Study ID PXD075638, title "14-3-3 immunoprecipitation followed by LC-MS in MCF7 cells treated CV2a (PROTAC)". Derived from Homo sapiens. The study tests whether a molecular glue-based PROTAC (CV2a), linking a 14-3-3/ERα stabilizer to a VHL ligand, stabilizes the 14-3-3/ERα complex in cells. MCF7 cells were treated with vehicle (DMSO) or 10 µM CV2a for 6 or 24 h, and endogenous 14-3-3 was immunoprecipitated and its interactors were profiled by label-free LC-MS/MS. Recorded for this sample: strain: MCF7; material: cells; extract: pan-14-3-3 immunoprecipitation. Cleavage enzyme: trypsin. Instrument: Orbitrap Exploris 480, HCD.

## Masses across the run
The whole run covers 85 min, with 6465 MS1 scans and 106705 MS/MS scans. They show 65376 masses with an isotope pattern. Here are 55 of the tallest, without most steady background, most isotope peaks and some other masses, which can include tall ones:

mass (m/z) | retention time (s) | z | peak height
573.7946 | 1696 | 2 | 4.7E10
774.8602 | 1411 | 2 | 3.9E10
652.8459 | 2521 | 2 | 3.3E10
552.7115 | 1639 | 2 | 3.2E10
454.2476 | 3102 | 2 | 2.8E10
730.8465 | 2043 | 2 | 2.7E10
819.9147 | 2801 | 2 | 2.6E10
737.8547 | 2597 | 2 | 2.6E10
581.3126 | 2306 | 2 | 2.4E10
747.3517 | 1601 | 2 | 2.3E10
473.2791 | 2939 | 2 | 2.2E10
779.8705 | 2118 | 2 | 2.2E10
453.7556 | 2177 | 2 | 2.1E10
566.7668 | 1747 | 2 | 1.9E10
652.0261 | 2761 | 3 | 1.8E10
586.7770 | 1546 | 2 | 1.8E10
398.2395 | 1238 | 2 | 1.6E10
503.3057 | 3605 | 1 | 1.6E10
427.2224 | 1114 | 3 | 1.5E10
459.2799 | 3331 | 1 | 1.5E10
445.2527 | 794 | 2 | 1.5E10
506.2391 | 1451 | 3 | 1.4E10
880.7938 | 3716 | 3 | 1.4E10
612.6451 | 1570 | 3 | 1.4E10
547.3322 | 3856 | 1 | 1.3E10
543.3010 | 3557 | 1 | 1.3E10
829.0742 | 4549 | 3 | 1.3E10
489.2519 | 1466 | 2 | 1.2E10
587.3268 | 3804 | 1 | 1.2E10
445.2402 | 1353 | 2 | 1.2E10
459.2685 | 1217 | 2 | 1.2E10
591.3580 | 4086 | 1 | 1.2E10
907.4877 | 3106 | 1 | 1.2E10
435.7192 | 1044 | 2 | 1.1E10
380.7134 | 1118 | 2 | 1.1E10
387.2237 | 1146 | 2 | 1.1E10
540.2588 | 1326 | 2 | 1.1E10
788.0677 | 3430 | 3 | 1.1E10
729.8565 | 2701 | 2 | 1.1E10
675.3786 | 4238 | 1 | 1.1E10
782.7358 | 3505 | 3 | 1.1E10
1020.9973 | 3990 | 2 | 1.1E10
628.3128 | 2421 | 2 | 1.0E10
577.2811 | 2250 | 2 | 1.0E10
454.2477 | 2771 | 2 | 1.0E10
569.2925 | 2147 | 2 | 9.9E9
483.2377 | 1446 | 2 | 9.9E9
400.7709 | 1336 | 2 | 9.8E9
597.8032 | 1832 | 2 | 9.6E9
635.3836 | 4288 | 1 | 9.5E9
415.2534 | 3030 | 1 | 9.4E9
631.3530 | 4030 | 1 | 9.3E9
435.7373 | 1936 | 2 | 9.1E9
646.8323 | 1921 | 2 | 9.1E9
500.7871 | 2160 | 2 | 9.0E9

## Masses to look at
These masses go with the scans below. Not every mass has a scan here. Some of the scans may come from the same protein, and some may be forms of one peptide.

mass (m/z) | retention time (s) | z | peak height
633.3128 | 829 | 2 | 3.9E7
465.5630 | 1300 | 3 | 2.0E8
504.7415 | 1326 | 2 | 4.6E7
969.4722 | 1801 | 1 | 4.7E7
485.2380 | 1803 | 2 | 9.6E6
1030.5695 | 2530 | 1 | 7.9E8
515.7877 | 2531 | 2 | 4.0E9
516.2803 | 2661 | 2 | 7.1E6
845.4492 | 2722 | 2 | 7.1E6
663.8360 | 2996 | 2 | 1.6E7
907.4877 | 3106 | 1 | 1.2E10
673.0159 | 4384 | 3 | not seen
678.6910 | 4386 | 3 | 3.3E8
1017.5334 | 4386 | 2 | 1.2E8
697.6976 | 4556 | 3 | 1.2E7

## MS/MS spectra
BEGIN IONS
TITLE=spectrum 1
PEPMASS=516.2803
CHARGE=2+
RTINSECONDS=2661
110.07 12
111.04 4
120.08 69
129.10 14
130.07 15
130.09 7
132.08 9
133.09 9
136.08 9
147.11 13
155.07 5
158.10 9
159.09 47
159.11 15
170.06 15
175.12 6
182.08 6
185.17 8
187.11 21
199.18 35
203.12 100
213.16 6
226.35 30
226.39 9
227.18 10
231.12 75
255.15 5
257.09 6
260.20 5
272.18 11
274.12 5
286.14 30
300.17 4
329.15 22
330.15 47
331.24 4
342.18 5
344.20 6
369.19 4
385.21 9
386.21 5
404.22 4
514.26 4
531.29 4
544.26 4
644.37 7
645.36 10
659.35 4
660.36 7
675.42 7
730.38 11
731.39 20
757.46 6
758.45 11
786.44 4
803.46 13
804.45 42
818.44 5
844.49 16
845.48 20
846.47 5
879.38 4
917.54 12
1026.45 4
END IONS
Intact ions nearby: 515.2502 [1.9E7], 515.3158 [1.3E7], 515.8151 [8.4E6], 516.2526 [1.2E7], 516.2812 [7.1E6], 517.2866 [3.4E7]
Annotation:
147.11: y1 +K
404.22: y3 +QQ(deam)
645.36: y5 +LQ
758.45: y6 +L
845.48: y7 +S
274.12: b2 +WS
129.10: y1-H2O
130.09: y1-NH3
386.21: y3-H2O
514.26: y4-H2O
369.19: b3-H2O
159.09: W immonium
Ranking:
1) WSLLQQQ(deam)K - 35%
2) WSLLQQ(deam)QK - 30%
3) WSLLQ(deam)QQK - 10%
4) WSLLQQQK via the M+1 peak - 5%
5) other - 20%
From: Keratin, type II cytoskeletal 8 (KRT8, P05787) (or a close relative), if the peptide is right

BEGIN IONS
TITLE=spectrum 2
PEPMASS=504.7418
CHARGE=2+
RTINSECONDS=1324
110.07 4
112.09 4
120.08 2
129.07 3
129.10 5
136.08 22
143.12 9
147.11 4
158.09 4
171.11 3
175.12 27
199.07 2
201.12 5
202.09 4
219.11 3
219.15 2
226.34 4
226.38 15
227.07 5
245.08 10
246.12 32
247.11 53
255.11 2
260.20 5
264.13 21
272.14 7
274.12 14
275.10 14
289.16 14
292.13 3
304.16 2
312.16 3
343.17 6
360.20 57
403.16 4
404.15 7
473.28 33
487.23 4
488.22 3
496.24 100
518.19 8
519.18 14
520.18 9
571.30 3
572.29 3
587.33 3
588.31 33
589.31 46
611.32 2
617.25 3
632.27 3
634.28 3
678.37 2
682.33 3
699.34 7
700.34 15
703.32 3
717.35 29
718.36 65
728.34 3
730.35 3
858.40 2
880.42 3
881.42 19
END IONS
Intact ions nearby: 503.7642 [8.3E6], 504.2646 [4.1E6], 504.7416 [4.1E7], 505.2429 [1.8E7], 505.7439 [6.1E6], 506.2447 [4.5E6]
Annotation:
175.12: y1 +R
289.16: y2 +N
360.20: y3 +A
473.28: y4 +I
588.31: y5 +D
717.35: y6 +E
880.42: y7 +Y
292.13: b2 +QY
158.09: y1-NH3
272.14: y2-NH3
343.17: y3-NH3
699.34: y6-H2O
274.12: b2-H2O
275.10: b2-NH3
403.16: b3-H2O
404.15: b3-NH3
518.19: b4-H2O
264.13: a2
112.09: R-NH3 immonium
136.08: Y immonium
Ranking:
1) QYEDIANR - 99%
From: Keratin, type II cytoskeletal 8 (KRT8, P05787) (or a close relative)

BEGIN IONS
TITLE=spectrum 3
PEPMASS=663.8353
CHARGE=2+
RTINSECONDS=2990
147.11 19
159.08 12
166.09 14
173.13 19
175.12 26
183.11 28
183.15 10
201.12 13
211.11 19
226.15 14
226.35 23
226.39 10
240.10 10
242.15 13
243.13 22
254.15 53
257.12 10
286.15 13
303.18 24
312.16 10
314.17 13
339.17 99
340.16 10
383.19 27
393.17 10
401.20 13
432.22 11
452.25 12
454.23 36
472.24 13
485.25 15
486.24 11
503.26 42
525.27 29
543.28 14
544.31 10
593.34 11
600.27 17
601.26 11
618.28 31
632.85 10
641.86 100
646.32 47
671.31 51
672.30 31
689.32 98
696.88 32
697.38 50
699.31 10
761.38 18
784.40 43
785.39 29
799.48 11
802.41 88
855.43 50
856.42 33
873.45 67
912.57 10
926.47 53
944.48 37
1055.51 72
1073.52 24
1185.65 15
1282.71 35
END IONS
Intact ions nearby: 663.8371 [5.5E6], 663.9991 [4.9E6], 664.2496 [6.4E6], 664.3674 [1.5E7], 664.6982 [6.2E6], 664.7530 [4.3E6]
Annotation:
175.12: y1 +R
303.18: y2 +Q
432.22: y3 +E
503.26: y4 +A
600.27: y5 +D(-h2o)
671.31: y6 +A
784.40: y7 +I
855.43: y8 +A
926.47: y9 +A
1055.51: y10 +E
159.08: b2 +AS
401.20: b4 +LE
472.24: b5 +A
543.28: b6 +A
286.15: y2-NH3
485.25: y4-H2O
486.24: y4-NH3
254.15: b3-H2O
383.19: b4-H2O
454.23: b5-H2O
525.27: b6-H2O
240.10: AD(-h2o)A internal
314.17: LEA internal
Ranking:
1) ASLEAAIAD(-h2o)AEQR - 55%
2) AS(-h2o)LEAAIADAEQR - 10%
3) ASLE(-h2o)AAIADAEQR - 10%
4) other - 25%
The site of the modification is ambiguous.
From: Keratin, type II cytoskeletal 8 (KRT8, P05787) (or a close relative), if the peptide is right

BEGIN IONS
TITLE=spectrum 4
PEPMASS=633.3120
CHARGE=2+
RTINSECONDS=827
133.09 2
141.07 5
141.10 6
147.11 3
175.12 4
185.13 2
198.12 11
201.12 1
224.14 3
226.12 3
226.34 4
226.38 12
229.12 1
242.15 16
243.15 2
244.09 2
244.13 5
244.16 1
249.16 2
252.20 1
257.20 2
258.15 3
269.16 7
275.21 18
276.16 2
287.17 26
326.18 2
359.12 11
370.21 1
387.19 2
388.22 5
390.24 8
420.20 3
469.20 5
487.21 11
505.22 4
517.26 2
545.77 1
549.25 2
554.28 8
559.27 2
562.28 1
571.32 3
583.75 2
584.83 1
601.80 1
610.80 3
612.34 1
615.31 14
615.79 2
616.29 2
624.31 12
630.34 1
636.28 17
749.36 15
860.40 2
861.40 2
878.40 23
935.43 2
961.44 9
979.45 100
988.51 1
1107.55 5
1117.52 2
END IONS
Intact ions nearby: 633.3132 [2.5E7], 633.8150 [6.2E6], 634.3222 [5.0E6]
Annotation:
175.12: y1 +R
420.20: y3 +MN
549.25: y4 +E
636.28: y5 +S
749.36: y6 +I
878.40: y7 +E
979.45: y8 +T
1107.55: y9 +K
554.28: y9^2+
287.17: b2 +(cam)-TK
388.22: b3 +T
517.26: b4 +E
630.34: b5 +I
860.40: y7-H2O
961.44: y8-H2O
545.77: y9-NH3^2+
269.16: b2-H2O
370.21: b3-H2O
612.34: b5-H2O
624.31: precursor-H2O^2+
201.12: IS internal
Ranking:
1) (cam)-TKTEISEMNR - 80%
2) other - 20%
From: Keratin, type II cytoskeletal 8 (KRT8, P05787) (or a close relative), if the peptide is right

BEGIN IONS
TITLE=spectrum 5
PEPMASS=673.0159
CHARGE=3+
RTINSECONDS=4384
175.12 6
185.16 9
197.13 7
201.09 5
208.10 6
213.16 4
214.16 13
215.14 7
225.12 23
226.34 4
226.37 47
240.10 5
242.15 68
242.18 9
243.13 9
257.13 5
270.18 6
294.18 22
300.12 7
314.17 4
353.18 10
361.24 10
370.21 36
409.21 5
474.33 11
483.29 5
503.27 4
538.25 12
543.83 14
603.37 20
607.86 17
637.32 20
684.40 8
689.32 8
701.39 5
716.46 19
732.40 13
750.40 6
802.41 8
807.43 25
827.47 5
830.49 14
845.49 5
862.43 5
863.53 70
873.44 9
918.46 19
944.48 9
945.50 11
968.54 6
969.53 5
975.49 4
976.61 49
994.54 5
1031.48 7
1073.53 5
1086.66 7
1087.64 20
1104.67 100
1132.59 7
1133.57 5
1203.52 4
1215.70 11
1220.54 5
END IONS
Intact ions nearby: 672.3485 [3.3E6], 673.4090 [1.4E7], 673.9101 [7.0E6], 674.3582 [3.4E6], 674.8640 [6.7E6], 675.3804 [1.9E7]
Annotation:
294.18: y2 +FK
409.21: y3 +D
538.25: y4 +E
637.32: y5 +V
750.40: y6 +L
807.43: y7 +G
918.46: y8 +Q(-nh3)
1220.54: y11 +GNM
242.18: b2 +LK
684.40: b6
968.54: b9 +LGN
862.43: b16^2+
732.40: y6-H2O
1031.48: y9-H2O
1203.52: y11-NH3
Ranking:
1) LKLEAELGNMQ(-nh3)GLVEDFK - 70%
2) other - 30%
From: Keratin, type II cytoskeletal 8 (KRT8, P05787) (or a close relative), if the peptide is right

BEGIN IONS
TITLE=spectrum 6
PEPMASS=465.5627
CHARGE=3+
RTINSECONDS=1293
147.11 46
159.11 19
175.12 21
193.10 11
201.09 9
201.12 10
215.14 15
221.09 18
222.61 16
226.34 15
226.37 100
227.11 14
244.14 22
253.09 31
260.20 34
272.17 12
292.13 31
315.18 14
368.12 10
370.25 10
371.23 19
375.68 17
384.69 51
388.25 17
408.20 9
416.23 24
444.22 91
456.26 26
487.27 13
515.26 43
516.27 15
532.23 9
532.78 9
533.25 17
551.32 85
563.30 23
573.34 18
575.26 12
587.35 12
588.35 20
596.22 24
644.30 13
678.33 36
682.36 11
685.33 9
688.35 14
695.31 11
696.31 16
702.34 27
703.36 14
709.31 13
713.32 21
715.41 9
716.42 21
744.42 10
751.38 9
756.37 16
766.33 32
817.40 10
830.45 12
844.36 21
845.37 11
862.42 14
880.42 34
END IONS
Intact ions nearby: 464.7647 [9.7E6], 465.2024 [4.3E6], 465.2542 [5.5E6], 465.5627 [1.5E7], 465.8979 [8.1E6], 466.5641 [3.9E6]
Annotation:
147.11: y1 +K
260.20: y2 +I
388.25: y3 +Q
551.32: y4 +Y
682.36: y5 +M
751.38: y6 +S(-h2o)
880.42: y7 +E
244.14: b2 +SR
315.18: b3 +A
444.22: b4 +E
222.61: b4^2+
515.26: b5 +A
644.30: b6 +E
713.32: b7 +S(-h2o)
844.36: b8 +M
370.25: y3-H2O
371.23: y3-NH3
862.42: y7-H2O
532.23: y9-NH3^2+
227.11: b2-NH3
695.31: b7-H2O
696.31: b7-NH3
416.23: a4
487.27: a5
685.33: a7
Ranking:
1) SRAEAES(-h2o)MYQIK - 90%
From: Keratin, type II cytoskeletal 8 (KRT8, P05787) (or a close relative)

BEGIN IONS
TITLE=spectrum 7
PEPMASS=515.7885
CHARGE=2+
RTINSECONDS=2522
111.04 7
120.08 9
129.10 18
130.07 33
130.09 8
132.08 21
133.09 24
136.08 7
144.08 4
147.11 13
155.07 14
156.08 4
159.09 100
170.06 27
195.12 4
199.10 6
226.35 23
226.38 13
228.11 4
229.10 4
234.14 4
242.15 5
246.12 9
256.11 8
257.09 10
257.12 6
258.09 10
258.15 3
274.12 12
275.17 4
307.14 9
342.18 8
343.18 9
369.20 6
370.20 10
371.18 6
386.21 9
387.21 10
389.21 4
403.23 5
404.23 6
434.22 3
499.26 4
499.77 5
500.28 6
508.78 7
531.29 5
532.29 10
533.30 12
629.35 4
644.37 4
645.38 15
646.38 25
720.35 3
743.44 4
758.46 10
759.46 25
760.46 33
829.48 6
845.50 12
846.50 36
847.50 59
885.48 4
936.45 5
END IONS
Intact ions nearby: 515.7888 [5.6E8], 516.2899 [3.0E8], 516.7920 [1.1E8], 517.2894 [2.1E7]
Annotation:
147.11: y1 +K
275.17: y2 +Q
403.23: y3 +Q
531.29: y4 +Q
644.37: y5 +L
274.12: b2 +WS
500.28: b4 +LL
129.10: y1-H2O
130.09: y1-NH3
258.15: y2-NH3
256.11: b2-H2O
369.20: b3-H2O
246.12: a2
159.09: W immonium
Ranking:
1) WSLLQQQK - 99%
From: Keratin, type II cytoskeletal 8 (KRT8, P05787) (or a close relative)

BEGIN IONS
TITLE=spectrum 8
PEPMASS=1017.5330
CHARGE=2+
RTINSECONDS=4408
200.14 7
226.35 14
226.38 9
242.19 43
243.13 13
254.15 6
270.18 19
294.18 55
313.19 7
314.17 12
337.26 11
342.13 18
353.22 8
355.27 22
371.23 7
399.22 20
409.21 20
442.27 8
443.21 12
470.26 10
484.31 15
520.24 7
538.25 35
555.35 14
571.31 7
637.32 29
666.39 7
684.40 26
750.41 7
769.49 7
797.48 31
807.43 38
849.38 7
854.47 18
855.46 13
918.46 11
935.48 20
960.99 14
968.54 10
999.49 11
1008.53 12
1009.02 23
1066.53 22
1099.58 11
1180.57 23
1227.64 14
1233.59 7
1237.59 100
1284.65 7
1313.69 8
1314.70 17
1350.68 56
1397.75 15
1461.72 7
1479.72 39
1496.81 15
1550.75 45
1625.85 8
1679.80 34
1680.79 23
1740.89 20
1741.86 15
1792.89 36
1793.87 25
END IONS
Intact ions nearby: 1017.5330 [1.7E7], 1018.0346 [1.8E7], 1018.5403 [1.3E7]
Annotation:
294.18: y2 +FK
409.21: y3 +D
538.25: y4 +E
637.32: y5 +V
750.41: y6 +L
807.43: y7 +G
935.48: y8 +Q
1066.53: y9 +M
1180.57: y10 +N
1237.59: y11 +G
1350.68: y12 +L
1479.72: y13 +E
1550.75: y14 +A
1679.80: y15 +E
1792.89: y16 +L
960.99: y17^2+ +K
242.19: b2 +LK
355.27: b3 +L
484.31: b4 +E
555.35: b5 +A
684.40: b6 +E
797.48: b7 +L
968.54: b9 +GN
1099.58: b10 +M
1227.64: b11 +Q
1397.75: b13 +GL
1496.81: b14 +V
1625.85: b15 +E
1740.89: b16 +D
520.24: y4-H2O
918.46: y8-NH3
1461.72: y13-H2O
337.26: b3-H2O
666.39: b6-H2O
1008.53: precursor-H2O^2+
1009.02: precursor-NH3^2+
243.13: LE internal
270.18: GLV internal
314.17: LEA internal
353.22: KLE-H2O internal
371.23: KLE internal
399.22: GLVE internal
442.27: KLEA internal
443.21: LEAE internal
Ranking:
1) LKLEAELGNMQGLVEDFK - 99%
From: Keratin, type II cytoskeletal 8 (KRT8, P05787) (or a close relative)

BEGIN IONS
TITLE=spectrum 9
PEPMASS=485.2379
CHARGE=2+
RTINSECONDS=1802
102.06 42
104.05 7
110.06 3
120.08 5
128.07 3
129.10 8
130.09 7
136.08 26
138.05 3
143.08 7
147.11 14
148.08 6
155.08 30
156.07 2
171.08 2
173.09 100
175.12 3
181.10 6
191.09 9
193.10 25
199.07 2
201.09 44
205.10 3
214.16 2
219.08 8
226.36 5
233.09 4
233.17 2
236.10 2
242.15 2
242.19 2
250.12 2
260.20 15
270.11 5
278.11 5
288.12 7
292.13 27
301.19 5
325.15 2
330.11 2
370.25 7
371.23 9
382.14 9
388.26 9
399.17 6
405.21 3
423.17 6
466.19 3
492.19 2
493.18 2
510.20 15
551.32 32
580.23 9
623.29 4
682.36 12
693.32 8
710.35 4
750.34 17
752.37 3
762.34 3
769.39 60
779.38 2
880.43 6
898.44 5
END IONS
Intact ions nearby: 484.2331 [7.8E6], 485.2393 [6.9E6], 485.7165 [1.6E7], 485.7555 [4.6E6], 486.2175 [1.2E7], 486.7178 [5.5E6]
Relative to scan 6, this peptide measures about 425.21 Da lighter. The peaks in common include scan 6's y1, y2, y3, y4 and y5. Moved by the same mass: scan 6's b7 to 288.12 (b3 here).
Annotation:
147.11: y1 +K
260.20: y2 +I
388.26: y3 +Q
551.32: y4 +Y
682.36: y5 +M
769.39: y6 +S
898.44: y7 +E
201.09: b2 +AE
288.12: b3 +S
129.10: y1-H2O
130.09: y1-NH3
242.19: y2-H2O
370.25: y3-H2O
371.23: y3-NH3
752.37: y6-NH3
880.43: y7-H2O
270.11: b3-H2O
173.09: a2
191.09: SM-CO internal
214.16: QI-CO internal
219.08: SM internal
242.15: QI internal
292.13: YQ internal
382.14: SMY internal
405.21: YQI internal
423.17: MYQ internal
510.20: SMYQ internal
102.06: E immonium
104.05: M immonium
136.08: Y immonium
Ranking:
1) AESMYQIK - 99%
From: Keratin, type II cytoskeletal 8 (KRT8, P05787) (or a close relative)

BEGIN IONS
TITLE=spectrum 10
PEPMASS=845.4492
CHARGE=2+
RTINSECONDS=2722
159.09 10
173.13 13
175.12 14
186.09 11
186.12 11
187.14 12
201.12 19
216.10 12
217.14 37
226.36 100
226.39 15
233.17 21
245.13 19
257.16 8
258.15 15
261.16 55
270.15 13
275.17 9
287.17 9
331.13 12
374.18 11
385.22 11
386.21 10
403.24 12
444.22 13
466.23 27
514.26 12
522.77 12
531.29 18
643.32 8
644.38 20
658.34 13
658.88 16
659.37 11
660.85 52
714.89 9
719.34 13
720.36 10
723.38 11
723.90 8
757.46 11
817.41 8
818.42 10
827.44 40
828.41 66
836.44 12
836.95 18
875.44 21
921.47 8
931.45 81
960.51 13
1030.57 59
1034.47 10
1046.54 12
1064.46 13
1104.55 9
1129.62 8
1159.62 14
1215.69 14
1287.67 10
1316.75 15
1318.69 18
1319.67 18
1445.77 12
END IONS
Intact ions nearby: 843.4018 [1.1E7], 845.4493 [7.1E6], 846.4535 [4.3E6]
Relative to scan 7, this peptide measures about 659.32 Da heavier. The peaks in common include that scan's y2, y3, y4 and y5. Shifted by that mass: that scan's b4 to 1159.62 (b9 here).
Annotation:
275.17: y2 +QK
403.24: y3 +Q
531.29: y4 +Q
644.38: y5 +L
757.46: y6 +L
1030.57: y8 +WS
1215.69: y9 +K(cam)
1316.75: y10 +T
658.88: y10^2+
1445.77: y11 +E
723.38: y11^2+
245.13: b2 +ML
374.18: b3 +E
1046.54: b8
1159.62: b9 +L
1287.67: b10 +Q
257.16: y2-H2O
258.15: y2-NH3
385.22: y3-H2O
386.21: y3-NH3
514.26: y4-NH3
714.89: y11-NH3^2+
643.32: b5-NH3
828.41: b6-H2O
217.14: a2
836.44: precursor-H2O^2+
836.95: precursor-NH3^2+
159.09: W immonium
Ranking:
1) MLETK(cam)WSLLQQQK - 90%
From: Keratin, type II cytoskeletal 8 (KRT8, P05787) (or a close relative)

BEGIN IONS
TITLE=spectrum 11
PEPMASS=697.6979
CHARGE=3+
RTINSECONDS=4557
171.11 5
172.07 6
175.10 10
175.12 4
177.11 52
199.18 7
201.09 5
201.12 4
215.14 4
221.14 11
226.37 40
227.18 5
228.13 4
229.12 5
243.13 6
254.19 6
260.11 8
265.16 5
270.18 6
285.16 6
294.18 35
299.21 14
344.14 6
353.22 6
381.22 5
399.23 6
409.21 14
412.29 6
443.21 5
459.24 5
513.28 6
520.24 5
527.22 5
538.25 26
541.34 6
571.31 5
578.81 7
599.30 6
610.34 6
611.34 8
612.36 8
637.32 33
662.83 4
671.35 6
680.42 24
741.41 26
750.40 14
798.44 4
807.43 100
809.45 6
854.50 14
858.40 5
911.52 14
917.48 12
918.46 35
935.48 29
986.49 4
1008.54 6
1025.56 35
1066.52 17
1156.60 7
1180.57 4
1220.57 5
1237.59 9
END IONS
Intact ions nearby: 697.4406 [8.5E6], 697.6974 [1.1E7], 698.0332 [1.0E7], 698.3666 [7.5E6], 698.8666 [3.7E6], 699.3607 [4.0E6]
Against scan 8, the neutral mass is about 57.02 Da heavier. Recurring here: that scan's y4, y5, y6, y7, y8, y9, y10 and y11. Moved by the same mass: scan 8's b2 to 299.21, b3 to 412.29, b4 to 541.34, b6 to 741.41, b7 to 854.50.
Annotation:
294.18: y2 +FK
409.21: y3 +D
538.25: y4 +E
637.32: y5 +V
750.40: y6 +L
807.43: y7 +G
935.48: y8 +Q
1066.52: y9 +M
1180.57: y10 +N
1237.59: y11 +G
299.21: b2 +LK(cam)
412.29: b3 +L
541.34: b4 +E
741.41: b6 +AE
854.50: b7 +L
911.52: b8 +G
1025.56: b9 +N
513.28: b9^2+
1156.60: b10 +M
578.81: b10^2+
671.35: b12^2+ +QG
520.24: y4-H2O
917.48: y8-H2O
918.46: y8-NH3
459.24: y8-H2O^2+
1220.57: y11-NH3
1008.54: b9-NH3
662.83: b12-NH3^2+
171.11: LG internal
172.07: GN internal
201.09: EA internal
201.12: VE-CO internal
215.14: LE-CO internal
229.12: VE internal
243.13: LE internal
260.11: MQ internal
270.18: GLV internal
285.16: LGN internal
344.14: VED internal
399.23: GLVE internal
443.21: LEAE internal
Ranking:
1) LK(cam)LEAELGNMQGLVEDFK - 50%
2) (cam)-LKLEAELGNMQGLVEDFK - 35%
3) other - 15%
The site of the modification is ambiguous.
From: Keratin, type II cytoskeletal 8 (KRT8, P05787) (or a close relative)

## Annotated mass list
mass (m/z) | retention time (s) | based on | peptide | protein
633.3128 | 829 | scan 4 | (cam)-TKTEISEMNR (uncertain) | KRT8 (or a close relative), if the peptide is right
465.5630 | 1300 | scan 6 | SRAEAES(-h2o)MYQIK | KRT8 (or a close relative)
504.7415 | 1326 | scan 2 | QYEDIANR | KRT8 (or a close relative)
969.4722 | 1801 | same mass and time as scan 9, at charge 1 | AESMYQIK | KRT8 (or a close relative)
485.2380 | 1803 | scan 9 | AESMYQIK | KRT8 (or a close relative)
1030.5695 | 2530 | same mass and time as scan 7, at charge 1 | WSLLQQQK | KRT8 (or a close relative)
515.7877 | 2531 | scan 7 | WSLLQQQK | KRT8 (or a close relative)
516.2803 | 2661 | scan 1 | WSLLQQQ(deam)K (only a guess) | KRT8 (or a close relative), if the peptide is right
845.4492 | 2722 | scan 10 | MLETK(cam)WSLLQQQK | KRT8 (or a close relative)
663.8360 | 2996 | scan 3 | ASLEAAIAD(-h2o)AEQR (uncertain) | KRT8 (or a close relative), if the peptide is right
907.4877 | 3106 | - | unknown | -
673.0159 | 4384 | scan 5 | LKLEAELGNMQ(-nh3)GLVEDFK (uncertain) | KRT8 (or a close relative), if the peptide is right
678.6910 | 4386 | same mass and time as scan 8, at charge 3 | LKLEAELGNMQGLVEDFK | KRT8 (or a close relative)
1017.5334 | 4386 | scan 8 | LKLEAELGNMQGLVEDFK | KRT8 (or a close relative)
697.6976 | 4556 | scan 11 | LK(cam)LEAELGNMQGLVEDFK (site uncertain) | KRT8 (or a close relative)

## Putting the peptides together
- Scans 2, 6, 7, 8, 9, 10 and 11: 6 peptides of Keratin, type II cytoskeletal 8 (KRT8, P05787). These scans cover residues 118-130, 159-176 and 266-285 of its 483 residues. 1 of the peptides could also come from a close relative. Scans 1, 3, 4 and 5 may belong here too.